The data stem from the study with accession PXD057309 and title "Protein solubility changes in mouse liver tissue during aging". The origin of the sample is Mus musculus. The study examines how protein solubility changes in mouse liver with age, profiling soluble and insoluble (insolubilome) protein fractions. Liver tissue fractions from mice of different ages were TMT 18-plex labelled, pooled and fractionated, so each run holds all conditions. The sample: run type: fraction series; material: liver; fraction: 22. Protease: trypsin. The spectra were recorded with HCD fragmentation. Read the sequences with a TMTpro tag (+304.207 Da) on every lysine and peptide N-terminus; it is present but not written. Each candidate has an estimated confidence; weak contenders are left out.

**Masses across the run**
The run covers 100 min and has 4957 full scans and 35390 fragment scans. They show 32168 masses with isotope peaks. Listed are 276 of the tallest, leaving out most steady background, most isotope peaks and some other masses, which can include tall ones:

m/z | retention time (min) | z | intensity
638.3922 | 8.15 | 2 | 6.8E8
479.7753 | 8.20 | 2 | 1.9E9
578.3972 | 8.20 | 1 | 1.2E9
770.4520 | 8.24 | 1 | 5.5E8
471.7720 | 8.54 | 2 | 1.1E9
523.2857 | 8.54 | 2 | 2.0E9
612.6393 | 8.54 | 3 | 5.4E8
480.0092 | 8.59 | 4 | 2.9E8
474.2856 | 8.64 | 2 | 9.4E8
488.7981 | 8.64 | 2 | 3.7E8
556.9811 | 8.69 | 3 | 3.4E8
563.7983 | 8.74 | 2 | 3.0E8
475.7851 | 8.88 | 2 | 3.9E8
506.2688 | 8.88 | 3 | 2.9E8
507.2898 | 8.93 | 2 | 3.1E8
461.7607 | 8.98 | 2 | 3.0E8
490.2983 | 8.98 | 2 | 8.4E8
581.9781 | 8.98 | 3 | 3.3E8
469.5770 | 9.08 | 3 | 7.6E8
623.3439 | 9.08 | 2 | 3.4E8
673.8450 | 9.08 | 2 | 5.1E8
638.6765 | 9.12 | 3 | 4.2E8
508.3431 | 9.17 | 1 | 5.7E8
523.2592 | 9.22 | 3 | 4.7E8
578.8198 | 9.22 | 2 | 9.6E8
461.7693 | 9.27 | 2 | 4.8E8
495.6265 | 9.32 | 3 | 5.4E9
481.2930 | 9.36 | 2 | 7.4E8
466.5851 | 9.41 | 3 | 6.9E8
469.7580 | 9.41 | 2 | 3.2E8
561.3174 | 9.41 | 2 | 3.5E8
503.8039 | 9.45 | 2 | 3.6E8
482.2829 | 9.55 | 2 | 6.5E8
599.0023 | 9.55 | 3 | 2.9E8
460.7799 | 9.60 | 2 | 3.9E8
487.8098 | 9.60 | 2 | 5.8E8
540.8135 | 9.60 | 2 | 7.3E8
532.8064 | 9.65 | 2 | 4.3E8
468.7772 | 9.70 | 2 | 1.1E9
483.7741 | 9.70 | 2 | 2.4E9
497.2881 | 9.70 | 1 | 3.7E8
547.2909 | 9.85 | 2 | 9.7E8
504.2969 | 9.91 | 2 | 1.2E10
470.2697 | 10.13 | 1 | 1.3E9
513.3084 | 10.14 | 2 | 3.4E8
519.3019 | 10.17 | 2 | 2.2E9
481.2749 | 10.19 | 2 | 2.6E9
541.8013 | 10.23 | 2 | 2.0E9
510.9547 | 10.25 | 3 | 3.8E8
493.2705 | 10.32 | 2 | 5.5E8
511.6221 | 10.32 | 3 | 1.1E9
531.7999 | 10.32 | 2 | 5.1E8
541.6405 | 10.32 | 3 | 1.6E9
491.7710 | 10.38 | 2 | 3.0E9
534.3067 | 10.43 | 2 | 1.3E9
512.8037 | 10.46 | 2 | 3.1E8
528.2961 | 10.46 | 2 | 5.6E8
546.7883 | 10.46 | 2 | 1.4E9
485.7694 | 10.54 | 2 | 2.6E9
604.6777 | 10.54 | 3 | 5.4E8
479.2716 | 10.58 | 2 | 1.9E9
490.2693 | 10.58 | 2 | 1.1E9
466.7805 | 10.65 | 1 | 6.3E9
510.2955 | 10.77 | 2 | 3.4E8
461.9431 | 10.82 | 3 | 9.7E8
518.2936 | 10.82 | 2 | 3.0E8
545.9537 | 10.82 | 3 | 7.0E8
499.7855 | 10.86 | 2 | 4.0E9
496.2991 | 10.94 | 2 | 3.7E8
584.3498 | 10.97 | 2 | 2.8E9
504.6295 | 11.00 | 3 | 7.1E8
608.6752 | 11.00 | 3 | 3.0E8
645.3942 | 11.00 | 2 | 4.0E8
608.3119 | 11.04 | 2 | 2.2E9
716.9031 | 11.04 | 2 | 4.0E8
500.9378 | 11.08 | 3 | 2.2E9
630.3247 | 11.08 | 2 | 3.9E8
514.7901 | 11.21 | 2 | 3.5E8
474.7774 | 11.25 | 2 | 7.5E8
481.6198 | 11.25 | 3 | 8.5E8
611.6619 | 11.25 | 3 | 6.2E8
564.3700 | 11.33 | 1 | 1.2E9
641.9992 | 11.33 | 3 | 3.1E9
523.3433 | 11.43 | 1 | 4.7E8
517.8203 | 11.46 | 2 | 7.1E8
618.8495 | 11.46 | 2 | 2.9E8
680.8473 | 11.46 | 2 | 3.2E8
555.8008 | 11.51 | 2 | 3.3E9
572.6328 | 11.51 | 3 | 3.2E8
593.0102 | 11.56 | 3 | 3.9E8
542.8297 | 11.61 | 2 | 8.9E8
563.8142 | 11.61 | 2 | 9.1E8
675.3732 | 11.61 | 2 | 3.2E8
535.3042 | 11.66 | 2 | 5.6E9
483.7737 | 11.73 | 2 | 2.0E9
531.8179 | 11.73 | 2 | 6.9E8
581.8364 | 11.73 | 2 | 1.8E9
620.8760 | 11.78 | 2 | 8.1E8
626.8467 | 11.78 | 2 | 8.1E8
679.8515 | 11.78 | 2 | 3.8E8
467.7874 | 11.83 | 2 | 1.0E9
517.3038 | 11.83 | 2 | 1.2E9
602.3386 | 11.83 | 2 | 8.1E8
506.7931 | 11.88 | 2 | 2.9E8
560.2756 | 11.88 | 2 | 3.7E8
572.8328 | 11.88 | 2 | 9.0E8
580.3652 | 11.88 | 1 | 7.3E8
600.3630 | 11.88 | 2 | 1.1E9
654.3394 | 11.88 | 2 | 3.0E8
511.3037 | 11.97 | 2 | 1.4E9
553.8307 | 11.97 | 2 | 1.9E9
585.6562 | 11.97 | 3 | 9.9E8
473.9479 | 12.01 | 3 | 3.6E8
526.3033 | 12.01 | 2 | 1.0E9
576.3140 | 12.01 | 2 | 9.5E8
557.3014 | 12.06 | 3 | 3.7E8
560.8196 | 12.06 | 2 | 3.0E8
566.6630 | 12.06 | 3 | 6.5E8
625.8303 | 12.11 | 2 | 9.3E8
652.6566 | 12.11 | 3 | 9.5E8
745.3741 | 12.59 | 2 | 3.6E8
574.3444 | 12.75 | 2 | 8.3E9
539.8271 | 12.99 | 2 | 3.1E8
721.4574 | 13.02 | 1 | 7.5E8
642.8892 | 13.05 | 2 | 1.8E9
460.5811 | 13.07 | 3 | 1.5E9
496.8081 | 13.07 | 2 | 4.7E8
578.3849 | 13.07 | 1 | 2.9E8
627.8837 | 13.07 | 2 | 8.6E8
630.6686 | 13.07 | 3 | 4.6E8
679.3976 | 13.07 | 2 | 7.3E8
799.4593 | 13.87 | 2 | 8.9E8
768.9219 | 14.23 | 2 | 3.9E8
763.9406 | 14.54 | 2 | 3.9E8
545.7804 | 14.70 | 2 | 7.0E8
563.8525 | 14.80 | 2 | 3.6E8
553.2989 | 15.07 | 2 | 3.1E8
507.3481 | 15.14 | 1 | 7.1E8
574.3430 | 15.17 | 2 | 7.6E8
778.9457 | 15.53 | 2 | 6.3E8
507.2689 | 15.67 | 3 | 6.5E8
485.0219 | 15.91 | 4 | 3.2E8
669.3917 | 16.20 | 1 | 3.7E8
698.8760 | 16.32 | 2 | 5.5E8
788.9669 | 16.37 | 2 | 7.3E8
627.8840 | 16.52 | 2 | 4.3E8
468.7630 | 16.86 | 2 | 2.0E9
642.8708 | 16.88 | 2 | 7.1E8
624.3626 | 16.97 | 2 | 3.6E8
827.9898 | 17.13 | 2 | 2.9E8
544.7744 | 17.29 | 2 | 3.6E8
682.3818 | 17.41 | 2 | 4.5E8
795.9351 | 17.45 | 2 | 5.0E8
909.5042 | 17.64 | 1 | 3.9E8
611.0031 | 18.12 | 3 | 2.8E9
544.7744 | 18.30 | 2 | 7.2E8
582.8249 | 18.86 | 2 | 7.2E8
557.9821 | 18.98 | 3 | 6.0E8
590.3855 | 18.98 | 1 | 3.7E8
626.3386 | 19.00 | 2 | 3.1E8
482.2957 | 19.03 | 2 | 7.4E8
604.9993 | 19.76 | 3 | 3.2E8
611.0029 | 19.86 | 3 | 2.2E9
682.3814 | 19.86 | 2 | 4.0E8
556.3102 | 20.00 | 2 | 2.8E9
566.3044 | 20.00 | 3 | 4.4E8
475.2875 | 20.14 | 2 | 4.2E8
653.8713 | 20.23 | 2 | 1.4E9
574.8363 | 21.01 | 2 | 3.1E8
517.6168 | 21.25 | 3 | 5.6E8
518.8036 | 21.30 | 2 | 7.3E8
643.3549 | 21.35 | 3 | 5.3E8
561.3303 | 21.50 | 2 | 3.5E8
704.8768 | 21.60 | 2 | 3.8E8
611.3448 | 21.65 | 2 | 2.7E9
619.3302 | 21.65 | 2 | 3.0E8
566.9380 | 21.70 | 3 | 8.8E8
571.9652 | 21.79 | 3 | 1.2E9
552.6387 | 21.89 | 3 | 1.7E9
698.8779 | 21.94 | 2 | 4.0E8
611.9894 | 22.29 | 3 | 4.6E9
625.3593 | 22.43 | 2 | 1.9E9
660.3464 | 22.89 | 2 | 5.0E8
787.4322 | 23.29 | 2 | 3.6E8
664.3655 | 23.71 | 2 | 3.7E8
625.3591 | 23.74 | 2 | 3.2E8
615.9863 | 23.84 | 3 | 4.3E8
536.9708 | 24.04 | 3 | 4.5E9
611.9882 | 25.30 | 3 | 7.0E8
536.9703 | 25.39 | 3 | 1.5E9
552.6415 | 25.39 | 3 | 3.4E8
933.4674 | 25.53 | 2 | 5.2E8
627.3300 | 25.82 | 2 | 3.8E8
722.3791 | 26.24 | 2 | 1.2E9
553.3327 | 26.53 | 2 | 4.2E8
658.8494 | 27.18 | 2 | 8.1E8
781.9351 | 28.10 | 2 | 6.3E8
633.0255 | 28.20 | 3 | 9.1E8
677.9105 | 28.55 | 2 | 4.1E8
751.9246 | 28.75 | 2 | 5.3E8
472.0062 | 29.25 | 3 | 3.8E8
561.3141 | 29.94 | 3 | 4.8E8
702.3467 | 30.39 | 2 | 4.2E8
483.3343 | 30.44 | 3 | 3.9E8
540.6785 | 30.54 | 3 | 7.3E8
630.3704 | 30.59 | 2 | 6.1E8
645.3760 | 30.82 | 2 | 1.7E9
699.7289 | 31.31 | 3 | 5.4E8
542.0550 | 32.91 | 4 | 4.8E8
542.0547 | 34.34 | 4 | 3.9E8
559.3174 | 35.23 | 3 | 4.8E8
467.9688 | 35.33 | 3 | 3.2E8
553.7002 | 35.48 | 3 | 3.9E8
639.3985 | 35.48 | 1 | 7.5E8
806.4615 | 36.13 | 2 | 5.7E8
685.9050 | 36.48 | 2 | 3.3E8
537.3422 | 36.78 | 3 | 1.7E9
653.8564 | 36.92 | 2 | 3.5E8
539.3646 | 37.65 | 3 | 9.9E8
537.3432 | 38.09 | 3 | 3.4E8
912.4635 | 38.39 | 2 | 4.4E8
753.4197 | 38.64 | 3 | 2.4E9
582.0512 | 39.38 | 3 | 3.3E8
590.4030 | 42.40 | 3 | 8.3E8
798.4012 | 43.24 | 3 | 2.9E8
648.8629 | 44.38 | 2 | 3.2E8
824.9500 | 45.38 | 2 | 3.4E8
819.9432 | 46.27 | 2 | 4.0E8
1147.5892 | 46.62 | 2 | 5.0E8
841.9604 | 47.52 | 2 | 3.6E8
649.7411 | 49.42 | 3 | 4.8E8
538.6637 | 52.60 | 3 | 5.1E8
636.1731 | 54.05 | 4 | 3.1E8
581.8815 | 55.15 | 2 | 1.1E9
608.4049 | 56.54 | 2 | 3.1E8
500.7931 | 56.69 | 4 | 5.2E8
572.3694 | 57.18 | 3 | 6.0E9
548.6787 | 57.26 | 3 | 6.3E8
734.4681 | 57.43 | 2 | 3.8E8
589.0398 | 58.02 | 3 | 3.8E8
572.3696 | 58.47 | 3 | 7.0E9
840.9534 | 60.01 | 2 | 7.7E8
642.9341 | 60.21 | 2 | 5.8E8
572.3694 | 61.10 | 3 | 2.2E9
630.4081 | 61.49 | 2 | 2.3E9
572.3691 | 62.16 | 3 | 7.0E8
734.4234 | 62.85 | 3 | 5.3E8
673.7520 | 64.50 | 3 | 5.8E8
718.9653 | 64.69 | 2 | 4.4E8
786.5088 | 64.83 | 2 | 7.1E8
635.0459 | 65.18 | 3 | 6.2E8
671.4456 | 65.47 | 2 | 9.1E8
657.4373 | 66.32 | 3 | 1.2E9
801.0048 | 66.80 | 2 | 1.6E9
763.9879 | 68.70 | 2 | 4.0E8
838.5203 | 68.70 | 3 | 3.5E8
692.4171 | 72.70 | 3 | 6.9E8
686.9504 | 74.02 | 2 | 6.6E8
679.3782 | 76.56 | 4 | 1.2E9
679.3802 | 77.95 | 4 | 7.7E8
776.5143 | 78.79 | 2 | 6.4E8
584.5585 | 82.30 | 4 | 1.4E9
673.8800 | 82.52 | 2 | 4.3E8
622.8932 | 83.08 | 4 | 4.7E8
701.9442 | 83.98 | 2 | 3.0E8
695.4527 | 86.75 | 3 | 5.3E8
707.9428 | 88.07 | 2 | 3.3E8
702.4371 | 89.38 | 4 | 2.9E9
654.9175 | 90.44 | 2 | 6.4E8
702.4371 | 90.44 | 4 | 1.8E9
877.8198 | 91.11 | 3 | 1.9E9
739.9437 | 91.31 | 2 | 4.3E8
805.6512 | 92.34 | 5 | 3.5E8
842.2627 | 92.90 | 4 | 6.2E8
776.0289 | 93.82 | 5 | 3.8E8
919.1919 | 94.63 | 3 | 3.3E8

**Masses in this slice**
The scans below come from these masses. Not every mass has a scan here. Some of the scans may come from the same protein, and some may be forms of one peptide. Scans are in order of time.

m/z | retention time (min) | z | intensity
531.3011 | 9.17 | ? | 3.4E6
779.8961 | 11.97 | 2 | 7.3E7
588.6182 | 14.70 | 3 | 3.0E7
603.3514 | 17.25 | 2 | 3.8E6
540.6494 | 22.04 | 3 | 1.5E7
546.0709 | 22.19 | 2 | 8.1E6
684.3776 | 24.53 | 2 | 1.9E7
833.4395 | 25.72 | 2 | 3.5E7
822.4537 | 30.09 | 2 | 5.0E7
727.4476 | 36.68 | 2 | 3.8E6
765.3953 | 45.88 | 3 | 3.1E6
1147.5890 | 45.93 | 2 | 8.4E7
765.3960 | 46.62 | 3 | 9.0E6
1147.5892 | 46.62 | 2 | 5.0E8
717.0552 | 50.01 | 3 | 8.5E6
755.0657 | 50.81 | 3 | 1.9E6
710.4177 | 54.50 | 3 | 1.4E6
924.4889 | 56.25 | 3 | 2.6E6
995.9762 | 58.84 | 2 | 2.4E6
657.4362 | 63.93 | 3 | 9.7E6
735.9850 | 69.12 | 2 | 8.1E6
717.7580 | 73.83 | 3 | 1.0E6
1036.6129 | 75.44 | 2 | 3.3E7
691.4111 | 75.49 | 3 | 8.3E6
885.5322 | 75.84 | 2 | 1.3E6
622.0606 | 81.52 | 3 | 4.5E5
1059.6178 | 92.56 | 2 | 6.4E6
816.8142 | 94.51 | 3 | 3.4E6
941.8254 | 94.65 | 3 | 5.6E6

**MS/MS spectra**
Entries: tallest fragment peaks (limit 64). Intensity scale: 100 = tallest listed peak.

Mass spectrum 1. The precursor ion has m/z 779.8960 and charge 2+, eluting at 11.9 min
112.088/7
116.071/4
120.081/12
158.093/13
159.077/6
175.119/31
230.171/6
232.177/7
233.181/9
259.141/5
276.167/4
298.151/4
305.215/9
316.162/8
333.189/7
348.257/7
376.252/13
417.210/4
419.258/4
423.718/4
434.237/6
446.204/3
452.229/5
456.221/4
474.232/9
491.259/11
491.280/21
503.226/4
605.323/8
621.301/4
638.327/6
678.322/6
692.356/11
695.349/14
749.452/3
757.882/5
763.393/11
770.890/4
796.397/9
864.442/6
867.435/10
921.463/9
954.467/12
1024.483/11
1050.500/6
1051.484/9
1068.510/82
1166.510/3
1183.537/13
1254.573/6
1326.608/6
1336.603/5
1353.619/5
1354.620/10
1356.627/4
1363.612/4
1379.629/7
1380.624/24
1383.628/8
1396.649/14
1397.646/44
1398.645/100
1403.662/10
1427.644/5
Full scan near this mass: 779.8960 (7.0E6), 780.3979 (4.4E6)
Candidate: ADNSATGFGTGTR (very high)
Annotation: 112.09 [Imm-R-NH3]; 120.08 [Imm-F]; 158.09 [y1-NH3+]; 159.08 [internal SA]; 175.12 [y1+]; 259.14 [y2-NH3+]; 276.17 [y2+]; 305.22 [intact tag]; 316.16 [y3-NH3+]; 333.19 [y3+]; 348.26 [a1+]; 376.25 [b1+]; 417.21 [y4-NH3+]; 434.24 [y4+]; 474.23 [y5-NH3+]; 491.26 [y5+]; 491.28 [b2+]; 605.32 [b3+]; 621.30 [y6-NH3+]; 638.33 [y6+]; 678.32 [y7-NH3+]; 692.36 [b4+]; 695.35 [y7+]; 763.39 [b5+]; 770.89 [parent-H2O++]; 796.40 [y8+]; 864.44 [b6+]; 867.44 [y9+]; 921.46 [b7+]; 954.47 [y10+]; 1166.51 [y12-NH3+]; 1183.54 [y12+]

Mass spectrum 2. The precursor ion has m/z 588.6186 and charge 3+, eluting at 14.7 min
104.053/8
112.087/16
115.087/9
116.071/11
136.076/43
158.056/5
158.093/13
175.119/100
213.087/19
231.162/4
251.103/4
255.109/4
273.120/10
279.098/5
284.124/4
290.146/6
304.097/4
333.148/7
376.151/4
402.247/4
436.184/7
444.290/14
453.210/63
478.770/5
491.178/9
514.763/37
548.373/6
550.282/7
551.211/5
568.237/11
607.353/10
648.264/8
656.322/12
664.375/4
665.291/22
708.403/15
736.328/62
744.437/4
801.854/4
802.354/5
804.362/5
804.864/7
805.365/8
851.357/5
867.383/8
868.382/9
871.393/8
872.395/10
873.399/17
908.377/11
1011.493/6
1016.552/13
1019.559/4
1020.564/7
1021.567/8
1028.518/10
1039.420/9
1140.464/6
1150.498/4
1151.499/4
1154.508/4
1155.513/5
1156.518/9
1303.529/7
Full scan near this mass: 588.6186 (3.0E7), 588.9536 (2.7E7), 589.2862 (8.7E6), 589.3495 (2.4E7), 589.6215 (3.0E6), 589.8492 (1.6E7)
Candidate: RYTMGDAPDYDR (very high)
Annotation: 104.05 [Imm-M]; 112.09 [Imm-R-NH3]; 136.08 [Imm-Y]; 158.09 [y1-NH3+]; 175.12 [y1+]; 213.09 [internal PD]; 231.16 [b1++]; 251.10 [internal DY-CO]; 273.12 [y2-NH3+]; 279.10 [internal DY]; 284.12 [internal DAP]; 290.15 [y2+]; 304.10 [internal MGD]; 333.15 [y5++]; 376.15 [internal PDY]; 436.18 [y3-NH3+]; 453.21 [y3+]; 491.18 [internal PDYD]; 514.76 [b6++]; 550.28 [b7++]; 551.21 [y4-NH3+]; 568.24 [y4+]; 607.35 [b2-NH3+]; 648.26 [y5-NH3+]; 656.32 [b9++]; 665.29 [y5+]; 708.40 [b3-NH3+]; 736.33 [y6+]; 851.36 [y7+]; 908.38 [y8+]; 1011.49 [b6-NH3+]; 1028.52 [b6+]; 1039.42 [y9+]; 1140.46 [y10+]; 1303.53 [y11+]

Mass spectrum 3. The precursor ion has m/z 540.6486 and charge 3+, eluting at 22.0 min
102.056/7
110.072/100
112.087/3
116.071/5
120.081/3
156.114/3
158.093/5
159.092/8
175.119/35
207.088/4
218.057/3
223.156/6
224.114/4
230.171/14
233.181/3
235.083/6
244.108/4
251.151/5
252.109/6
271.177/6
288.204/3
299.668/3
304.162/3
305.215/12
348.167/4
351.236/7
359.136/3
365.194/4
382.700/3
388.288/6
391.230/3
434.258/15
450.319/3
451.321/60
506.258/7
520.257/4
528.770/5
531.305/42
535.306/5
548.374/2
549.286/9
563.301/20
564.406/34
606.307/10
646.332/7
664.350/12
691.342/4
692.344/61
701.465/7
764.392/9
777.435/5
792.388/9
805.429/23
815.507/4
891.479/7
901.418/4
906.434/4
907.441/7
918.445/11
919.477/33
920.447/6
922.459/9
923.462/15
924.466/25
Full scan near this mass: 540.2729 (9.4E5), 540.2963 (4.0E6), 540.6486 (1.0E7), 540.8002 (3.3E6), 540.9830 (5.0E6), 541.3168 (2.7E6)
Candidate: EEEINHLK (very high)
Annotation: 102.06 [Imm-E]; 110.07 [Imm-H]; 223.16 [internal HL-CO]; 224.11 [internal NH-CO]; 251.15 [internal HL]; 252.11 [internal NH]; 305.22 [intact tag]; 351.24 [y3++]; 365.19 [internal INH]; 434.26 [b1+]; 451.32 [y1+]; 520.26 [b6-NH3++]; 528.77 [b6++]; 535.31 [a2+]; 563.30 [b2+]; 564.41 [y2+]; 664.35 [a3+]; 692.34 [b3+]; 701.47 [y3+]; 777.44 [a4+]; 805.43 [b4+]; 815.51 [y4+]; 891.48 [a5+]; 919.48 [b5+]

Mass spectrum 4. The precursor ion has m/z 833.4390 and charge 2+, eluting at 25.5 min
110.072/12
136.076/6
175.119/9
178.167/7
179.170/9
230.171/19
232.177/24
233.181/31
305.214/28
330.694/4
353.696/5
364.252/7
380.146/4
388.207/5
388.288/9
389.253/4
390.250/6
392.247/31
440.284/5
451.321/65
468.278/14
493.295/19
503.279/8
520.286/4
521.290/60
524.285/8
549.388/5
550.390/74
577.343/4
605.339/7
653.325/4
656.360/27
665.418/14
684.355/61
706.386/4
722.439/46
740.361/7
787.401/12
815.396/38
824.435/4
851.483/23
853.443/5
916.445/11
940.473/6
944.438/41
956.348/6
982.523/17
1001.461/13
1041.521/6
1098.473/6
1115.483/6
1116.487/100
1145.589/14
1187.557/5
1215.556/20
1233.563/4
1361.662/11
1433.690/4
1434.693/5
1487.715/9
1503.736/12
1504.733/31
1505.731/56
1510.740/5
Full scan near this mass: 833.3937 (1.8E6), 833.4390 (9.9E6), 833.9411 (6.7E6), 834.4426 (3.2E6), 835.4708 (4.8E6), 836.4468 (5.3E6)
Candidate: SEYMEGDVK (very high)
Annotation: 136.08 [Imm-Y]; 305.21 [intact tag]; 364.25 [a1+]; 392.25 [b1+]; 451.32 [y1+]; 493.30 [a2+]; 503.28 [b2-H2O+]; 521.29 [b2+]; 550.39 [y2+]; 656.36 [a3+]; 665.42 [y3+]; 684.36 [b3+]; 722.44 [y4+]; 787.40 [a4+]; 815.40 [b4+]; 824.44 [parent-H2O++]; 851.48 [y5+]; 916.45 [a5+]; 944.44 [b5+]; 982.52 [y6+]; 1001.46 [b6+]; 1098.47 [b7-H2O+]; 1116.49 [b7+]; 1145.59 [y7+]; 1187.56 [a8+]; 1215.56 [b8+]

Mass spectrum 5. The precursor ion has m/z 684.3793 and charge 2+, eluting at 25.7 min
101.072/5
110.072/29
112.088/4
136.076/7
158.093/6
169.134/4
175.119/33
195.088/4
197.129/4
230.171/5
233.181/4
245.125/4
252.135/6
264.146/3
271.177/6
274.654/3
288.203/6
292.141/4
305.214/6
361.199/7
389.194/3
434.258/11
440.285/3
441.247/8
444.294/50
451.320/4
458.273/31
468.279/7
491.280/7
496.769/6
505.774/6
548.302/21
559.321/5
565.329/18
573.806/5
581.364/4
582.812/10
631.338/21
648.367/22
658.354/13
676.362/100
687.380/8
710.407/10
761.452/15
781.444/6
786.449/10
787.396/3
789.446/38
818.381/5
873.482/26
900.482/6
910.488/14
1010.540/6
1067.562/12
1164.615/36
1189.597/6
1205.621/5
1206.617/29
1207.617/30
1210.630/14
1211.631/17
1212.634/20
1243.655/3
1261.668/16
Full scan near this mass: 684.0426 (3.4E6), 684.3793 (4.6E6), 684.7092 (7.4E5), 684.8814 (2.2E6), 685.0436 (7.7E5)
Candidate: YLEAEPVSR (very high)
Annotation: 112.09 [Imm-R-NH3]; 136.08 [Imm-Y]; 158.09 [y1-NH3+]; 175.12 [y1+]; 245.13 [y2-NH3+]; 305.21 [intact tag]; 440.29 [a1+]; 441.25 [y4-NH3+]; 458.27 [y4+]; 468.28 [b1+]; 581.36 [b2+]; 658.35 [y6+]; 710.41 [b3+]; 781.44 [b4+]; 787.40 [y7+]; 900.48 [y8+]; 910.49 [b5+]
Probable co-eluting peptide: EGGQLPPGHSVQDGVLR (3+), giving 288.20 [y2+]; 444.29 [y4+]; 491.28 [b2+]; 548.30 [b3+]; 559.32 [y5+]; 676.36 [b4+]; 687.38 [y6+]; 786.45 [y7+]; 789.45 [b5+]; 873.48 [y8+]; 1010.54 [y9+]; 1067.56 [y10+]; 1164.62 [y11+]; 1261.67 [y12+]

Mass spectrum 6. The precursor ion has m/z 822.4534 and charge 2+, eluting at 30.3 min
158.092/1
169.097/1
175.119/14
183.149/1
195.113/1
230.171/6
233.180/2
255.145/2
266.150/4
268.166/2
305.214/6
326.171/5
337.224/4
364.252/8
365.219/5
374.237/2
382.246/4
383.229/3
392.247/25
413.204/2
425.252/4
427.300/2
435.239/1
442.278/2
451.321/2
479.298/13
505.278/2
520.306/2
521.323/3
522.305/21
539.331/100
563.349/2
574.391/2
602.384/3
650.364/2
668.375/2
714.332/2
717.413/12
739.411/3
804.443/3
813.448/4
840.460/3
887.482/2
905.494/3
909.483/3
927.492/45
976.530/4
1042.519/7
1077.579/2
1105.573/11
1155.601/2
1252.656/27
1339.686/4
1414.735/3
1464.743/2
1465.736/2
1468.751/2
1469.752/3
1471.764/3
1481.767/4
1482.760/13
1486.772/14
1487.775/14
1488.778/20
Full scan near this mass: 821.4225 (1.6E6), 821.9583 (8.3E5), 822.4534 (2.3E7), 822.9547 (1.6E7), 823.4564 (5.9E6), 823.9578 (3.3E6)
Candidate: SPLDSTAEPPAVR (very high)
Annotation: 158.09 [y1-NH3+]; 169.10 [internal PA]; 175.12 [y1+]; 195.11 [internal PP]; 266.15 [internal PPA]; 268.17 [internal PAV]; 305.21 [intact tag]; 326.17 [internal PLD]; 364.25 [a1+]; 365.22 [internal PPAV]; 392.25 [b1+]; 413.20 [internal PLDS]; 425.25 [y4-NH3+]; 442.28 [y4+]; 522.31 [y5-NH3+]; 539.33 [y5+]; 574.39 [a3+]; 602.38 [b3+]; 650.36 [y6-H2O+]; 668.38 [y6+]; 717.41 [b4+]; 739.41 [y7+]; 804.44 [b5+]; 813.45 [parent-H2O++]; 840.46 [y8+]; 887.48 [b6-H2O+]; 905.49 [b6+]; 909.48 [y9-H2O+]; 927.49 [y9+]; 976.53 [b7+]; 1042.52 [y10+]; 1077.58 [a8+]; 1105.57 [b8+]; 1155.60 [y11+]; 1252.66 [y12+]

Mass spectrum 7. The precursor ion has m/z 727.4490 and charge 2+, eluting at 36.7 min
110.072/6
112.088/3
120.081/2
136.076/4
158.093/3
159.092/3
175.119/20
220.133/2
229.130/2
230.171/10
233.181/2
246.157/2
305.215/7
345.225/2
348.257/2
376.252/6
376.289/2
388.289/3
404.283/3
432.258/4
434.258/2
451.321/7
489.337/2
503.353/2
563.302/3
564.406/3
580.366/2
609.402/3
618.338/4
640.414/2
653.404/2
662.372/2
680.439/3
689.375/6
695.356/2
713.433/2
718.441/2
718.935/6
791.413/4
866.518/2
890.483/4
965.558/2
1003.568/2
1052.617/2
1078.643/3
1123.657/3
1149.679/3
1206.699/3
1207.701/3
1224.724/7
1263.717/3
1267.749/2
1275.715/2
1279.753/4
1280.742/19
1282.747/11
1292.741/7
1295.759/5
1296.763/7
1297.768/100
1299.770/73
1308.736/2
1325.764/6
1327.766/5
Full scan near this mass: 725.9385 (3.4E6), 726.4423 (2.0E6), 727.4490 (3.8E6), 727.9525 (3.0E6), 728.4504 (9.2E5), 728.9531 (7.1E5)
Candidate: EEVEVLK (high)
Annotation: 305.22 [intact tag]; 434.26 [b1+]; 451.32 [y1+]; 563.30 [b2+]; 564.41 [y2+]; 662.37 [b3+]; 718.44 [parent-H2O++]; 718.94 [parent-NH3++]; 791.41 [b4+]; 890.48 [b5+]; 1003.57 [b6+]

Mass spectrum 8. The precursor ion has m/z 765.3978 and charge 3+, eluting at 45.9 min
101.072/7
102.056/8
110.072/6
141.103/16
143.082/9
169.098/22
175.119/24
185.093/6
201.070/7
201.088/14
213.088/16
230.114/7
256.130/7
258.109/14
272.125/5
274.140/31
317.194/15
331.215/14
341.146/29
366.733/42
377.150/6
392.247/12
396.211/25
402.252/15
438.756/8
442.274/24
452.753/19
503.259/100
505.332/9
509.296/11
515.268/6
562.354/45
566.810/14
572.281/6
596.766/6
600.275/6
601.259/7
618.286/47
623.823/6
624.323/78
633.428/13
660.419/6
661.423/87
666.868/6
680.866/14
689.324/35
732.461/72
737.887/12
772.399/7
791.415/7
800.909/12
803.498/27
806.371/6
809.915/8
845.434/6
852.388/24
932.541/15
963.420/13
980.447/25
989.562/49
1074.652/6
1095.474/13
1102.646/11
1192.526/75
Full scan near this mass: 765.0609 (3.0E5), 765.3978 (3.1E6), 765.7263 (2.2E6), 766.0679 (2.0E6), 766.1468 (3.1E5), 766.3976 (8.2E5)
Candidate: SLGVAAEGLPDQYADGEAAR (very high)
Annotation: 101.07 [Imm-Q]; 102.06 [Imm-E]; 143.08 [internal AA]; 175.12 [y1+]; 185.09 [internal PD-CO]; 201.09 [internal AE]; 213.09 [internal PD]; 258.11 [internal AEG]; 272.13 [internal AAE]; 317.19 [y3+]; 341.15 [internal PDQ]; 392.25 [b1+]; 503.26 [y5+]; 505.33 [b2+]; 562.35 [b3+]; 596.77 [y11++]; 600.28 [y6-H2O+]; 601.26 [y6-NH3+]; 618.29 [y6+]; 633.43 [a4+]; 661.42 [b4+]; 689.32 [y7+]; 732.46 [b5+]; 803.50 [b6+]; 852.39 [y8+]; 932.54 [b7+]; 963.42 [y9-NH3+]; 980.45 [y9+]; 989.56 [b8+]; 1074.65 [a9+]; 1095.47 [y10+]; 1102.65 [b9+]; 1192.53 [y11+]

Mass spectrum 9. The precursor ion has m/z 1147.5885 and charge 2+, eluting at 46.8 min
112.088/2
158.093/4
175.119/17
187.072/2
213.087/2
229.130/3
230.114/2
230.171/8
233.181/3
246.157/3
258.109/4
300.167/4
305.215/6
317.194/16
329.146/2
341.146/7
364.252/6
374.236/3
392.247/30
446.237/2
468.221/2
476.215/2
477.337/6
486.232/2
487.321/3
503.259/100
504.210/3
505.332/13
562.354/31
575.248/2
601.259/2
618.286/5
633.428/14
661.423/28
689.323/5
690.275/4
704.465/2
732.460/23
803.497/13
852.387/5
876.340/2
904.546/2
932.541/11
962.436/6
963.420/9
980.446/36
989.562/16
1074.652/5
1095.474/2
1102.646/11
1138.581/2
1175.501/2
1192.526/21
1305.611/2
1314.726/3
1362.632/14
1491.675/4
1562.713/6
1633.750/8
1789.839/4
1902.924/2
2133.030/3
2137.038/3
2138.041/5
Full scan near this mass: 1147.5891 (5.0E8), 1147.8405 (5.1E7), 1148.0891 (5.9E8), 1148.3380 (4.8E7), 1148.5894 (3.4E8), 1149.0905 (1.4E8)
Same neutral mass as scan 8, in a different charge state. Recurring here: scan 8's y3+, y5+, y6+, y7+, y8+, y9+, y10+ and y11+.
Candidate: SLGVAAEGLPDQYADGEAAR (very high)
Annotation: 112.09 [Imm-R-NH3]; 158.09 [y1-NH3+]; 175.12 [y1+]; 187.07 [internal EG]; 213.09 [internal PD]; 229.13 [y2-NH3+]; 246.16 [y2+]; 258.11 [internal AEG]; 300.17 [y3-NH3+]; 305.22 [intact tag]; 317.19 [y3+]; 329.15 [internal AAEG]; 341.15 [internal PDQ]; 364.25 [a1+]; 392.25 [b1+]; 446.24 [y4+]; 477.34 [a2+]; 486.23 [y5-NH3+]; 487.32 [b2-H2O+]; 503.26 [y5+]; 504.21 [internal PDQY]; 505.33 [b2+]; 562.35 [b3+]; 575.25 [internal PDQYA]; 601.26 [y6-NH3+]; 618.29 [y6+]; 633.43 [a4+]; 661.42 [b4+]; 689.32 [y7+]; 690.28 [internal PDQYAD]; 704.47 [a5+]; 732.46 [b5+]; 803.50 [b6+]; 852.39 [y8+]; 904.55 [a7+]; 932.54 [b7+]; 962.44 [y9-H2O+]; 963.42 [y9-NH3+]; 980.45 [y9+]; 989.56 [b8+]; 1074.65 [a9+]; 1095.47 [y10+]; 1102.65 [b9+]; 1138.58 [parent-H2O++]; 1175.50 [y11-NH3+]; 1192.53 [y11+]; 1305.61 [y12+]; 1314.73 [b11+]; 1362.63 [y13+]; 1491.68 [y14+]; 1562.71 [y15+]; 1633.75 [y16+]; 1789.84 [y18+]; 1902.92 [y19+]

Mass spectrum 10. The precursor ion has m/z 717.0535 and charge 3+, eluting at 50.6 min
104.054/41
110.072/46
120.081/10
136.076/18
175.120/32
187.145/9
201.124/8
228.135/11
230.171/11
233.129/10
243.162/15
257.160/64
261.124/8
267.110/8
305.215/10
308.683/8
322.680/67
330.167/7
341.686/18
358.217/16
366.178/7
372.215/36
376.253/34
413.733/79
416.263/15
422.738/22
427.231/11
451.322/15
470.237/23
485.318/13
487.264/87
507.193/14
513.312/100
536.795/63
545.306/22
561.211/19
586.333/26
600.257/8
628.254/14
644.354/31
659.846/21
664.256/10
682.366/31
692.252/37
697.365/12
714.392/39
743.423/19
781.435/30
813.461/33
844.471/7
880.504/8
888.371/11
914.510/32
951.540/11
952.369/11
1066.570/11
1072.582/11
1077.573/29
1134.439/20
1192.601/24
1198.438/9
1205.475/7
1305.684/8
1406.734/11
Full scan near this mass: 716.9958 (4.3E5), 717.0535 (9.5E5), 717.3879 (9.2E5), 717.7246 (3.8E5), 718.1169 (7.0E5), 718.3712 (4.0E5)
Candidate: AHMVTLDYTVQVPGTGR (very high)
Annotation: 104.05 [Imm-M]; 110.07 [Imm-H]; 136.08 [Imm-Y]; 175.12 [y1+]; 201.12 [internal VT]; 228.14 [internal VQ]; 257.16 [b2++]; 305.22 [intact tag]; 322.68 [b3++]; 330.17 [internal TLD]; 372.22 [b4++]; 376.25 [b1+]; 413.73 [b5-H2O++]; 422.74 [b5++]; 470.24 [y5-NH3+]; 485.32 [a2+]; 487.26 [y5+]; 513.31 [b2+]; 536.80 [b7++]; 586.33 [y6+]; 644.35 [b3+]; 659.85 [b9-H2O++]; 697.37 [y7-NH3+]; 714.39 [y7+]; 743.42 [b4+]; 813.46 [y8+]; 844.47 [b5+]; 914.51 [y9+]; 1072.58 [b7+]; 1077.57 [y10+]; 1192.60 [y11+]; 1305.68 [y12+]; 1406.73 [y13+]

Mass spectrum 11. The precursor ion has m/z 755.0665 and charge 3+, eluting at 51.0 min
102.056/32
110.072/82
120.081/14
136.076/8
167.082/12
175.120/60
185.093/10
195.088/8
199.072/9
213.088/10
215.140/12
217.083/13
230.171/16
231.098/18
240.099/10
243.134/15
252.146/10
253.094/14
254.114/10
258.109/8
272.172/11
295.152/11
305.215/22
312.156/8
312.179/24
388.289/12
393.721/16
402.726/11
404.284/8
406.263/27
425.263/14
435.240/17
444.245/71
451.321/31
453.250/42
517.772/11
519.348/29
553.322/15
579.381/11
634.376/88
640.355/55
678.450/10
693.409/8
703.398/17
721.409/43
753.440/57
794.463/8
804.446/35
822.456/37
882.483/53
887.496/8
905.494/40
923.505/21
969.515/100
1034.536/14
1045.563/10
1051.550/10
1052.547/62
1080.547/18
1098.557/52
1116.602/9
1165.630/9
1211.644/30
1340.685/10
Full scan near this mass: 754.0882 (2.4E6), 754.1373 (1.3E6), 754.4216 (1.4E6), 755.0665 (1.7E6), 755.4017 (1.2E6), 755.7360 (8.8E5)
Candidate: TLDSTTELESELSQLHR (very high)
Annotation: 102.06 [Imm-E]; 110.07 [Imm-H]; 175.12 [y1+]; 199.07 [internal ES-H2O]; 213.09 [internal TE-H2O]; 215.14 [internal EL-CO]; 217.08 [internal ES]; 231.10 [internal TE]; 243.13 [internal EL]; 295.15 [y2-NH3+]; 305.22 [intact tag]; 312.18 [y2+]; 406.26 [b1+]; 425.26 [y3+]; 519.35 [b2+]; 553.32 [y4+]; 634.38 [b3+]; 640.36 [y5+]; 693.41 [a4+]; 703.40 [b4-H2O+]; 721.41 [b4+]; 753.44 [y6+]; 794.46 [a5+]; 804.45 [b5-H2O+]; 822.46 [b5+]; 882.48 [y7+]; 905.49 [b6-H2O+]; 923.51 [b6+]; 969.52 [y8+]; 1034.54 [b7-H2O+]; 1052.55 [b7+]; 1080.55 [y9-H2O+]; 1098.56 [y9+]; 1165.63 [b8+]; 1211.64 [y10+]; 1340.69 [y11+]

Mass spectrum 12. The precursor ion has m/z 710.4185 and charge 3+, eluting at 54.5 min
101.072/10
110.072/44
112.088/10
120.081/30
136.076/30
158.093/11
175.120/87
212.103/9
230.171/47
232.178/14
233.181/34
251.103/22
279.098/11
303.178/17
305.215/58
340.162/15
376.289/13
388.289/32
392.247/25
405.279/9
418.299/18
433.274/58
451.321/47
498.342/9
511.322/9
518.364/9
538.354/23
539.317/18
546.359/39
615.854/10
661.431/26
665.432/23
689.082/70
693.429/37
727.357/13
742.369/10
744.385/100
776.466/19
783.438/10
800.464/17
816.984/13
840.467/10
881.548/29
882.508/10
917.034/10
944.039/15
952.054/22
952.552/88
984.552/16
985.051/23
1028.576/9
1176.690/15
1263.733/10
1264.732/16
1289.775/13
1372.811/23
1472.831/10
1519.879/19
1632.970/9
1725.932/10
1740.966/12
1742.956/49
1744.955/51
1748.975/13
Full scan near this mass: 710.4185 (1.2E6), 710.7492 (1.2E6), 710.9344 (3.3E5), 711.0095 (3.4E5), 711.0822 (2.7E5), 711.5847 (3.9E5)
Candidate: QLFM[Oxidation]LKPNQVMR (very high)
Annotation: 101.07 [Imm-Q]; 112.09 [Imm-R-NH3]; 120.08 [Imm-F]; 158.09 [y1-NH3+]; 175.12 [y1+]; 305.22 [intact tag]; 340.16 [internal PNQ]; 405.28 [a1+]; 433.27 [b1+]; 518.36 [a2+]; 546.36 [b2+]; 665.43 [a3+]; 689.08 [parent-CH4SO+++]; 693.43 [b3+]; 727.36 [y6-NH3+]; 744.39 [y6+]; 776.47 [b4-CH4SO+]; 840.47 [b4+]; 1176.69 [y7+]; 1289.78 [y8+]; 1372.81 [y9-CH4SO+]; 1519.88 [y10-CH4SO+]; 1632.97 [y11-CH4SO+]

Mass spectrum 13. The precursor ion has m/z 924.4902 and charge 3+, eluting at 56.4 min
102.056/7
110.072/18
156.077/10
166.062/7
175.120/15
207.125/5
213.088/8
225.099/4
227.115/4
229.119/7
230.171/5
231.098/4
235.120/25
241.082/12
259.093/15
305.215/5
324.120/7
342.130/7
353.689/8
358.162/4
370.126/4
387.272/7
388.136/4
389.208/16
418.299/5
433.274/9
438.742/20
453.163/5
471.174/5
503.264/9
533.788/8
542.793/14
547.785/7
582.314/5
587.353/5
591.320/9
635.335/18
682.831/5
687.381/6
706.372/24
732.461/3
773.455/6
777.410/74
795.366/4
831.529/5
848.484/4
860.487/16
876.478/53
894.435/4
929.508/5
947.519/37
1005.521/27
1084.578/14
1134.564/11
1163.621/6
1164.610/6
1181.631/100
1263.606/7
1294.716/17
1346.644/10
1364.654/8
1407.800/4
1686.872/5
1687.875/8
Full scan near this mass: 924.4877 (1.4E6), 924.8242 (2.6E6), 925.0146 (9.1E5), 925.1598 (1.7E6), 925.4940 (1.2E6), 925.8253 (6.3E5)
Candidate: QSDAAVEEETILPHSSSVAEVLR (very high)
Annotation: 102.06 [Imm-E]; 110.07 [Imm-H]; 175.12 [y1+]; 207.13 [internal PH-CO]; 213.09 [internal ET-H2O]; 225.10 [internal HS]; 229.12 [internal VE]; 231.10 [internal ET]; 235.12 [internal PH]; 241.08 [internal EE-H2O]; 259.09 [internal EE]; 305.22 [intact tag]; 358.16 [internal VEE]; 370.13 [internal EEE-H2O]; 387.27 [y3+]; 388.14 [internal EEE]; 433.27 [b1+]; 533.79 [y10-H2O++]; 542.79 [y10++]; 582.31 [y11-H2O++]; 587.35 [y5+]; 591.32 [y11++]; 635.34 [b3+]; 706.37 [b4+]; 773.46 [y7+]; 777.41 [b5+]; 848.48 [a6+]; 860.49 [y8+]; 876.48 [b6+]; 929.51 [y9-H2O+]; 947.52 [y9+]; 1005.52 [b7+]; 1084.58 [y10+]; 1134.56 [b8+]; 1163.62 [y11-H2O+]; 1164.61 [y11-NH3+]; 1181.63 [y11+]; 1263.61 [b9+]; 1294.72 [y12+]; 1346.64 [b10-H2O+]; 1364.65 [b10+]; 1407.80 [y13+]; 1687.88 [b13+]

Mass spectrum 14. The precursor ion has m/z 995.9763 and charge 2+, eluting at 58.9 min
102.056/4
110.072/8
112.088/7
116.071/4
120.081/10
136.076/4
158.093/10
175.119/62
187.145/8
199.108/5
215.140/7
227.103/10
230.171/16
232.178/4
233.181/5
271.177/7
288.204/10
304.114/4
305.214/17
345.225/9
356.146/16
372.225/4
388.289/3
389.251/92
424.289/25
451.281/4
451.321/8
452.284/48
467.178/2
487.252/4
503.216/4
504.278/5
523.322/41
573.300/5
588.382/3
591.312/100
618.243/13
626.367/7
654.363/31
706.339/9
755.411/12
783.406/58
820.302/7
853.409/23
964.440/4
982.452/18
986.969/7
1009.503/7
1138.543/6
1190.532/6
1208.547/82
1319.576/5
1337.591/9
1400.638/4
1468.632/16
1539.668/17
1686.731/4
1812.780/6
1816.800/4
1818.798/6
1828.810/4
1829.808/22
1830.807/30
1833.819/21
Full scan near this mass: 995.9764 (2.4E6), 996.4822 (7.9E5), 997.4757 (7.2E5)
Candidate: FAMEPEEFDSDTLR (very high)
Annotation: 102.06 [Imm-E]; 112.09 [Imm-R-NH3]; 120.08 [Imm-F]; 158.09 [y1-NH3+]; 175.12 [y1+]; 187.15 [internal TL-CO]; 199.11 [internal EP-CO]; 215.14 [internal TL]; 227.10 [internal EP]; 271.18 [y2-NH3+]; 288.20 [y2+]; 304.11 [internal SDT]; 305.21 [intact tag]; 356.15 [internal EPE]; 372.23 [y3-NH3+]; 389.25 [y3+]; 424.29 [a1+]; 452.28 [b1+]; 487.25 [y4-NH3+]; 503.22 [internal PEEF]; 504.28 [y4+]; 523.32 [b2+]; 573.30 [y5-H2O+]; 591.31 [y5+]; 618.24 [internal PEEFD]; 626.37 [a3+]; 654.36 [b3+]; 706.34 [y6+]; 755.41 [a4+]; 783.41 [b4+]; 853.41 [y7+]; 964.44 [y8-H2O+]; 982.45 [y8+]; 986.97 [parent-H2O++]; 1009.50 [b6+]; 1138.54 [b7+]; 1190.53 [y10-H2O+]; 1208.55 [y10+]; 1319.58 [y11-H2O+]; 1337.59 [y11+]; 1400.64 [b9+]; 1468.63 [y12+]; 1539.67 [y13+]

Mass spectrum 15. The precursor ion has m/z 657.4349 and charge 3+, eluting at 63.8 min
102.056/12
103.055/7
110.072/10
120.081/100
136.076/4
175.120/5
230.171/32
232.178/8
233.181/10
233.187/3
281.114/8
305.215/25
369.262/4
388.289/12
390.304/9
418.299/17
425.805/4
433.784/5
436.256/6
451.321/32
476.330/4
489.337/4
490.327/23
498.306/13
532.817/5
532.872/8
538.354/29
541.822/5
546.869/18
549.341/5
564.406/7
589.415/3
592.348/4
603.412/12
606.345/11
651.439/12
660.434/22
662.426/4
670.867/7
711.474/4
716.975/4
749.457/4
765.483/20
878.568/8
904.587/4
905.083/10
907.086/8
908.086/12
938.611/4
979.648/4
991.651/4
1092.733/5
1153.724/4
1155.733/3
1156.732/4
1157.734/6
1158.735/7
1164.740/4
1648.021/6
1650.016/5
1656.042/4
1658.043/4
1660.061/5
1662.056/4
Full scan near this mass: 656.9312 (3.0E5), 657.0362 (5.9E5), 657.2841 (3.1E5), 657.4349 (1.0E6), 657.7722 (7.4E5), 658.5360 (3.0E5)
Candidate: LKELINISK (very high)
Annotation: 102.06 [Imm-E]; 305.22 [intact tag]; 390.30 [a1+]; 418.30 [b1+]; 425.81 [b2++]; 451.32 [y1+]; 490.33 [b3++]; 538.35 [y2+]; 546.87 [b4++]; 603.41 [b5++]; 651.44 [y3+]; 660.43 [b6++]; 716.98 [b7++]; 765.48 [y4+]; 878.57 [y5+]; 979.65 [b3+]; 991.65 [y6+]; 1092.73 [b4+]

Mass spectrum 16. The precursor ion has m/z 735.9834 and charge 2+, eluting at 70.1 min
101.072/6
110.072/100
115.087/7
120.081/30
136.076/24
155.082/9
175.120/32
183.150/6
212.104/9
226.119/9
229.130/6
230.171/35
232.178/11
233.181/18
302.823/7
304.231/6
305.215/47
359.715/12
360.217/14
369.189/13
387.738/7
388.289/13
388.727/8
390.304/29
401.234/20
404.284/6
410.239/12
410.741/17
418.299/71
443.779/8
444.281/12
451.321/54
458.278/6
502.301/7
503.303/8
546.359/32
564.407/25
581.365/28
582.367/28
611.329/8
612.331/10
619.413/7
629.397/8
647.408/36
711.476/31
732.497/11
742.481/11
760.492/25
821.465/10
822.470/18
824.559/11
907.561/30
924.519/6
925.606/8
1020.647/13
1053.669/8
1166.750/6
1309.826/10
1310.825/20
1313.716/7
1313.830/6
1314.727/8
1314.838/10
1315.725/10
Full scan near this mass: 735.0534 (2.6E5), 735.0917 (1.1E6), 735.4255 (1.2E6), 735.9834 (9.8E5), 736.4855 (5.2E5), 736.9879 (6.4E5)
Candidate: LQTIFLK (very high)
Annotation: 101.07 [Imm-Q]; 120.08 [Imm-F]; 305.22 [intact tag]; 390.30 [a1+]; 418.30 [b1+]; 451.32 [y1+]; 546.36 [b2+]; 564.41 [y2+]; 619.41 [a3+]; 629.40 [b3-H2O+]; 647.41 [b3+]; 711.48 [y3+]; 732.50 [a4+]; 742.48 [b4-H2O+]; 760.49 [b4+]; 824.56 [y4+]; 907.56 [b5+]; 925.61 [y5+]; 1020.65 [b6+]; 1053.67 [y6+]

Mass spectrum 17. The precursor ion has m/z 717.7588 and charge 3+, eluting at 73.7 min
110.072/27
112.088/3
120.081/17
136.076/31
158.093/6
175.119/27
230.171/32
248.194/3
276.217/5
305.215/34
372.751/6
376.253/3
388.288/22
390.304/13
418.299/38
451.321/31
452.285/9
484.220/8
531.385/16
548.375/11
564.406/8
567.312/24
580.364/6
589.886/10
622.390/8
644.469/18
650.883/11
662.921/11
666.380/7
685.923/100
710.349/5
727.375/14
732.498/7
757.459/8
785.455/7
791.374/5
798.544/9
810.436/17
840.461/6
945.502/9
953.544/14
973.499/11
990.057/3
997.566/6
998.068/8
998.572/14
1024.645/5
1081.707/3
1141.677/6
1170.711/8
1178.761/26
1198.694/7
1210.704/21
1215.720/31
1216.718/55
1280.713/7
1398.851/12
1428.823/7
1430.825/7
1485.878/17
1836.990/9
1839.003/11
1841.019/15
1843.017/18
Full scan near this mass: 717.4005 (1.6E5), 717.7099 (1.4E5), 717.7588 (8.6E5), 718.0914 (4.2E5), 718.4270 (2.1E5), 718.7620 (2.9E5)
Candidate: FDVSGYPTLKIFR (very high)
Annotation: 112.09 [Imm-R-NH3]; 120.08 [Imm-F]; 136.08 [Imm-Y]; 158.09 [y1-NH3+]; 175.12 [y1+]; 305.22 [intact tag]; 452.29 [b1+]; 567.31 [b2+]; 589.89 [y7++]; 666.38 [b3+]; 810.44 [b5+]; 945.50 [a6+]; 973.50 [b6+]; 1081.71 [y6+]; 1178.76 [y7+]; 1398.85 [y9+]; 1485.88 [y10+]

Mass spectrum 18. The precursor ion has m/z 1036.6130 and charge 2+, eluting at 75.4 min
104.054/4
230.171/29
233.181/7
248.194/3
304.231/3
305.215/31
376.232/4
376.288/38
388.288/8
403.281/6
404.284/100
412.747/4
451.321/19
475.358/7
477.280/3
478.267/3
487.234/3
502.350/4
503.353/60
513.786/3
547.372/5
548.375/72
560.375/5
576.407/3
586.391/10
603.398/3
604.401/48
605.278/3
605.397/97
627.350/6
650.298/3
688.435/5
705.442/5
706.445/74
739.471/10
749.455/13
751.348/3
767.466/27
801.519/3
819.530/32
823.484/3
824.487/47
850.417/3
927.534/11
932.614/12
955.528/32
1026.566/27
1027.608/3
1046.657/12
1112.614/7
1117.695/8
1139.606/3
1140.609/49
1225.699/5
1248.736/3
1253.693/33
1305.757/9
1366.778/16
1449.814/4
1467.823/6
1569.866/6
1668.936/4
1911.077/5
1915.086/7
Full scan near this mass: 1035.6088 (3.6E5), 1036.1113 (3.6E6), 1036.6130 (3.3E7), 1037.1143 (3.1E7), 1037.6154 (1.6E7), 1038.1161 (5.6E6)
Candidate: VVTYGMANLLTGPK (very high)
Annotation: 104.05 [Imm-M]; 305.22 [intact tag]; 376.29 [a1+]; 404.28 [b1+]; 451.32 [y1+]; 475.36 [a2+]; 503.35 [b2+]; 548.38 [y2+]; 576.41 [a3+]; 586.39 [b3-H2O+]; 604.40 [b3+]; 605.40 [y3+]; 688.44 [y4-H2O+]; 706.45 [y4+]; 739.47 [a4+]; 749.46 [b4-H2O+]; 767.47 [b4+]; 801.52 [y5-H2O+]; 819.53 [y5+]; 824.49 [b5+]; 927.53 [a6+]; 932.61 [y6+]; 955.53 [b6+]; 1026.57 [b7+]; 1027.61 [parent-H2O++]; 1046.66 [y7+]; 1112.61 [a8+]; 1117.70 [y8+]; 1140.61 [b8+]; 1225.70 [a9+]; 1248.74 [y9+]; 1253.69 [b9+]; 1305.76 [y10+]; 1366.78 [b10+]; 1449.81 [b11-H2O+]; 1467.82 [b11+]; 1569.87 [y12+]; 1668.94 [y13+]

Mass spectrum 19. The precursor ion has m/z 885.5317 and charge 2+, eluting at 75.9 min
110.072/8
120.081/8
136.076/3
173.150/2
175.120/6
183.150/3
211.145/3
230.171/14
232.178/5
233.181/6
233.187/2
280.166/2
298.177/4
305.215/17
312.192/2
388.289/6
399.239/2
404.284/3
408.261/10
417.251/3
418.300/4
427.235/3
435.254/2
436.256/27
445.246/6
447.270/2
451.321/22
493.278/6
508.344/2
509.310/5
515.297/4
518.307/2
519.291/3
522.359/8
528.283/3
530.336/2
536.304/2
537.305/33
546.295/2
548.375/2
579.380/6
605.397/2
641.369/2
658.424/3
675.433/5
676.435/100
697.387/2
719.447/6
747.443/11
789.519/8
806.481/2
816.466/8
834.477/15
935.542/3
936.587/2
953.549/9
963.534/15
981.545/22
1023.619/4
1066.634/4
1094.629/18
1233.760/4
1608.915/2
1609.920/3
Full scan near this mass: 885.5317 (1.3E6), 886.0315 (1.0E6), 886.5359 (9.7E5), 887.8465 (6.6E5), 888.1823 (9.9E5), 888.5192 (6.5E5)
Candidate: MTPLSFIPGAK (very high)
Annotation: 120.08 [Imm-F]; 183.15 [internal PL-CO]; 211.15 [internal PL]; 280.17 [internal PLS-H2O]; 298.18 [internal PLS]; 305.22 [intact tag]; 312.19 [internal TPL]; 408.26 [a1+]; 436.26 [b1+]; 445.25 [internal PLSF]; 451.32 [y1+]; 509.31 [a2+]; 519.29 [b2-H2O+]; 522.36 [y2+]; 537.31 [b2+]; 579.38 [y3+]; 658.42 [y4-H2O+]; 676.44 [y4+]; 719.45 [a4+]; 747.44 [b4+]; 789.52 [y5+]; 806.48 [a5+]; 816.47 [b5-H2O+]; 834.48 [b5+]; 936.59 [y6+]; 953.55 [a6+]; 963.53 [b6-H2O+]; 981.55 [b6+]; 1023.62 [y7+]; 1066.63 [a7+]; 1094.63 [b7+]; 1233.76 [y9+]

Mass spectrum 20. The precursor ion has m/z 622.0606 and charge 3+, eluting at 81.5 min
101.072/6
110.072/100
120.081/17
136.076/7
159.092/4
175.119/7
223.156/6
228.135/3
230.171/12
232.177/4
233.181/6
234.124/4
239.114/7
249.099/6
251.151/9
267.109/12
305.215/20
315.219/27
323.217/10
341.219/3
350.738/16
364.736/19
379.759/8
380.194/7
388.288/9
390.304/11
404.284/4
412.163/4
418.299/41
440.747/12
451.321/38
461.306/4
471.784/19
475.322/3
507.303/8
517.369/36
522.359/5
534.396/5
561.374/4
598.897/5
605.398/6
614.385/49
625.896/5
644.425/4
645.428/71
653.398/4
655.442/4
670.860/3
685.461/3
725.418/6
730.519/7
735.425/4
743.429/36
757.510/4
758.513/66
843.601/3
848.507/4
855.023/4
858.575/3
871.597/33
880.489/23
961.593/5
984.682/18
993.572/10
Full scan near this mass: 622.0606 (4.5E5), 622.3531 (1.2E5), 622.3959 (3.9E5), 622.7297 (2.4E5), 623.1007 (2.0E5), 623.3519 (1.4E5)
Candidate: LVQLILHEYK (very high)
Annotation: 101.07 [Imm-Q]; 110.07 [Imm-H]; 136.08 [Imm-Y]; 223.16 [internal LH-CO]; 228.14 [internal VQ]; 239.11 [internal HE-CO]; 249.10 [internal HE-H2O]; 251.15 [internal LH]; 267.11 [internal HE]; 305.22 [intact tag]; 341.22 [internal VQL]; 380.19 [internal LHE]; 390.30 [a1+]; 418.30 [b1+]; 440.75 [y4++]; 451.32 [y1+]; 517.37 [b2+]; 561.37 [b7++]; 614.39 [y2+]; 625.90 [b8++]; 645.43 [b3+]; 725.42 [y3-H2O+]; 730.52 [a4+]; 743.43 [y3+]; 758.51 [b4+]; 843.60 [a5+]; 871.60 [b5+]; 880.49 [y4+]; 984.68 [b6+]; 993.57 [y5+]

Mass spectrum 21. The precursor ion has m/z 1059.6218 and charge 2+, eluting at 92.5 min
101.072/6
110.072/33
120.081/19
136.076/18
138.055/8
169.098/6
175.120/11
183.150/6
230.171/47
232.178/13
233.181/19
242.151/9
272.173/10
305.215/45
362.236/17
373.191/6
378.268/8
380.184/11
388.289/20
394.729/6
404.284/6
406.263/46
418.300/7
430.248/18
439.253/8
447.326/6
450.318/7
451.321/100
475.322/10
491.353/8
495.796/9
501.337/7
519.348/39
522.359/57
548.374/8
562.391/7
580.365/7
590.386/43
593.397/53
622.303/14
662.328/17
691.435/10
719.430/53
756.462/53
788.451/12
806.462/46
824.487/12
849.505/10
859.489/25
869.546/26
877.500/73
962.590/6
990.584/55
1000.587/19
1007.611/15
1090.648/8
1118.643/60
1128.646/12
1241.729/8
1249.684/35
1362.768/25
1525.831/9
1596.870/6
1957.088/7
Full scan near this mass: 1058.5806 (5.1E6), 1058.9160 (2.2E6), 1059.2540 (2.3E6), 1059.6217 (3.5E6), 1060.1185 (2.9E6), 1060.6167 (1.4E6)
Candidate: TLAESALQMLYAAK (high)
Annotation: 101.07 [Imm-Q]; 136.08 [Imm-Y]; 242.15 [internal LQ]; 305.22 [intact tag]; 373.19 [internal LQM]; 378.27 [a1+]; 406.26 [b1+]; 451.32 [y1+]; 491.35 [a2+]; 501.34 [b2-H2O+]; 519.35 [b2+]; 522.36 [y2+]; 562.39 [a3+]; 590.39 [b3+]; 593.40 [y3+]; 691.44 [a4+]; 719.43 [b4+]; 756.46 [y4+]; 788.45 [b5-H2O+]; 806.46 [b5+]; 849.51 [a6+]; 859.49 [b6-H2O+]; 869.55 [y5+]; 877.50 [b6+]; 962.59 [a7+]; 990.58 [b7+]; 1000.59 [y6+]; 1090.65 [a8+]; 1118.64 [b8+]; 1128.65 [y7+]; 1241.73 [y8+]; 1249.68 [b9+]; 1362.77 [b10+]; 1525.83 [b11+]; 1596.87 [b12+]

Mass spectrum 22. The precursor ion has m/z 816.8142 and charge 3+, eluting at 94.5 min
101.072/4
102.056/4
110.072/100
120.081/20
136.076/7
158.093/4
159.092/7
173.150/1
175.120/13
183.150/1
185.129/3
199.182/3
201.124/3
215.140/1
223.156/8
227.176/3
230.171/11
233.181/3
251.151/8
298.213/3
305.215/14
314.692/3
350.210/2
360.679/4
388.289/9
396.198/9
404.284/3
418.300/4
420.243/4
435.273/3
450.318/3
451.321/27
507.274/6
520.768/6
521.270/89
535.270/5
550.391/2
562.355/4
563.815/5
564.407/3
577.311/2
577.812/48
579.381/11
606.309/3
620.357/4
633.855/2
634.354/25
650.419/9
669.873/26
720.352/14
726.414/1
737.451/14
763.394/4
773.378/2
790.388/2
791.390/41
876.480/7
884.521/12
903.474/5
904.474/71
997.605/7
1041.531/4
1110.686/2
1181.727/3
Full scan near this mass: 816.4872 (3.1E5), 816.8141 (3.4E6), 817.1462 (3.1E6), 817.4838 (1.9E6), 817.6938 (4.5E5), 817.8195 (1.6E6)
Candidate: DDANALHLLALLFSAQK (very high)
Annotation: 101.07 [Imm-Q]; 110.07 [Imm-H]; 120.08 [Imm-F]; 185.13 [internal AL]; 199.18 [internal LL-CO]; 223.16 [internal LH-CO]; 227.18 [internal LL]; 251.15 [internal LH]; 298.21 [internal LLA]; 305.22 [intact tag]; 420.24 [b1+]; 435.27 [internal ALHL]; 451.32 [y1+]; 507.27 [a2+]; 521.27 [b7++]; 535.27 [b2+]; 562.36 [y2-NH3+]; 577.81 [b8++]; 579.38 [y2+]; 606.31 [b3+]; 634.35 [b9++]; 650.42 [y3+]; 669.87 [b10++]; 720.35 [b4+]; 726.41 [b11++]; 737.45 [y4+]; 763.39 [a5+]; 773.38 [b5-H2O+]; 791.39 [b5+]; 876.48 [a6+]; 884.52 [y5+]; 904.47 [b6+]; 997.61 [y6+]; 1041.53 [b7+]; 1110.69 [y7+]; 1181.73 [y8+]

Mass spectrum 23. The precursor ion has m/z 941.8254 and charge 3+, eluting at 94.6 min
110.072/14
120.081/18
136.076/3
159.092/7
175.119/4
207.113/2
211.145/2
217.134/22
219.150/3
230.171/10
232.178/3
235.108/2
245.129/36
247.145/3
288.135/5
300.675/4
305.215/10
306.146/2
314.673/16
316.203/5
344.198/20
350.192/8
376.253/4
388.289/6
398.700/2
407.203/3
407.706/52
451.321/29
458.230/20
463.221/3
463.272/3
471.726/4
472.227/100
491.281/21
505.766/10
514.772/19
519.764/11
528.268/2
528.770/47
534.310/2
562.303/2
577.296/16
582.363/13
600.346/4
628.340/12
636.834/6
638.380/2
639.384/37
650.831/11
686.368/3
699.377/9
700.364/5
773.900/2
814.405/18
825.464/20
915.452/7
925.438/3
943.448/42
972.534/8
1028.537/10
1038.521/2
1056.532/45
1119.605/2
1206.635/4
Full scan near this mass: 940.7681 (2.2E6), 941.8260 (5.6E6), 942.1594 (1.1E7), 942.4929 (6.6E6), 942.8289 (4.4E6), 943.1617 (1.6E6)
Candidate: ADHADEIPFVFASFFWGMK (very high)
Annotation: 110.07 [Imm-H]; 120.08 [Imm-F]; 159.09 [Imm-W]; 207.11 [internal SF-CO]; 211.15 [internal IP]; 217.13 [internal PF-CO]; 219.15 [internal FV-CO]; 235.11 [internal SF]; 245.13 [internal PF]; 247.15 [internal FV]; 288.14 [internal FAS-H2O]; 305.22 [intact tag]; 306.15 [internal FAS]; 314.67 [b3++]; 344.20 [internal PFV]; 350.19 [b4++]; 376.25 [b1+]; 398.70 [b5-H2O++]; 407.71 [b5++]; 451.32 [y1+]; 463.22 [b6-H2O++]; 472.23 [b6++]; 491.28 [b2+]; 519.76 [b7-H2O++]; 528.77 [b7++]; 562.30 [internal PFVFA]; 577.30 [b8++]; 582.36 [y2+]; 600.35 [a3+]; 628.34 [b3+]; 639.38 [y3+]; 650.83 [b9++]; 699.38 [b4+]; 700.36 [b10++]; 773.90 [b11++]; 814.41 [b5+]; 825.46 [y4+]; 915.45 [a6+]; 925.44 [b6-H2O+]; 943.45 [b6+]; 972.53 [y5+]; 1028.54 [a7+]; 1038.52 [b7-H2O+]; 1056.53 [b7+]; 1119.61 [y6+]; 1206.64 [y7+]

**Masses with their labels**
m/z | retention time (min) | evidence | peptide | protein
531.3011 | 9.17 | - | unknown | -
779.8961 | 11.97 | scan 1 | ADNSATGFGTGTR | Anpep
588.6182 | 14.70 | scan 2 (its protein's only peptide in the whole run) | RYTMGDAPDYDR | Gstm4 (rests on one peptide)
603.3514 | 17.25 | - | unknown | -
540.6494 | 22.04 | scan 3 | EEEINHLK | Trip11
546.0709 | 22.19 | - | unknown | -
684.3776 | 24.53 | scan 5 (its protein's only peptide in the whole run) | YLEAEPVSR | Erg28 (rests on one peptide)
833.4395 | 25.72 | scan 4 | SEYMEGDVK | Anpep
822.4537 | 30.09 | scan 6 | SPLDSTAEPPAVR | Sec24c
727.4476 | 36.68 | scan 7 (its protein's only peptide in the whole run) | EEVEVLK | Tsc22d1 (or a close relative) (rests on one peptide)
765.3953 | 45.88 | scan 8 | SLGVAAEGLPDQYADGEAAR | Gnmt
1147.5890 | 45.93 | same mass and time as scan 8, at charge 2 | SLGVAAEGLPDQYADGEAAR | Gnmt
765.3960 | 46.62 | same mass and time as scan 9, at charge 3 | SLGVAAEGLPDQYADGEAAR | Gnmt
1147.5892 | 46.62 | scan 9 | SLGVAAEGLPDQYADGEAAR | Gnmt
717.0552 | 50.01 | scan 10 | AHMVTLDYTVQVPGTGR | Gnmt
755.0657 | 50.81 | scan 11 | TLDSTTELESELSQLHR | Trip11
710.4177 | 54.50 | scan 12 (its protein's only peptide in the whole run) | QLFM[Oxidation]LKPNQVMR | Epb42 (rests on one peptide)
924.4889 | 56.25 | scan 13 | QSDAAVEEETILPHSSSVAEVLR | Trip11
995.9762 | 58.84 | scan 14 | FAMEPEEFDSDTLR | Pdia4
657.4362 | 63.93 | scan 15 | LKELINISK | Polr2a
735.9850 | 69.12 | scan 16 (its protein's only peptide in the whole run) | LQTIFLK | Dysf (rests on one peptide)
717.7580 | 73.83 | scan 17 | FDVSGYPTLKIFR | Pdia4
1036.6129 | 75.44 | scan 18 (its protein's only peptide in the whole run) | VVTYGMANLLTGPK | Vat1 (rests on one peptide)
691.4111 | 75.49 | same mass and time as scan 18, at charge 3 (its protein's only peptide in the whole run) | VVTYGMANLLTGPK | Vat1 (rests on one peptide)
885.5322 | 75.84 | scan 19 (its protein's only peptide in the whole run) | MTPLSFIPGAK | C2cd5 (rests on one peptide)
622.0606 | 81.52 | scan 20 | LVQLILHEYK | Drg2
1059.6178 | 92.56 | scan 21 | TLAESALQMLYAAK | Tln2
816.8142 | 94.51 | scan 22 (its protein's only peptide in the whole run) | DDANALHLLALLFSAQK | Ttc7a (rests on one peptide)
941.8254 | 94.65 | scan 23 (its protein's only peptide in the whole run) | ADHADEIPFVFASFFWGMK | Ces2c (rests on one peptide)

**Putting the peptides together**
- Scans 1 and 4: 2 peptides of Aminopeptidase N (Anpep, P97449). These scans cover residues 196-204 and 922-934 of its 966 residues.
- Scans 3, 11 and 13: 3 peptides of Thyroid hormone receptor interactor 11 (Trip11, B2RY51). These scans cover residues 104-111, 367-389 and 884-900 of its 1976 residues.
- Scans 8, 9 and 10: 2 peptides of Glycine N-methyltransferase (Gnmt, Q9QXF8). These scans cover residues 10-29 and 214-230 of its 293 residues.
- Scans 14 and 17: 2 peptides of Protein disulfide-isomerase A4 (Pdia4, P08003). These scans cover residues 240-252 and 479-492 of its 638 residues.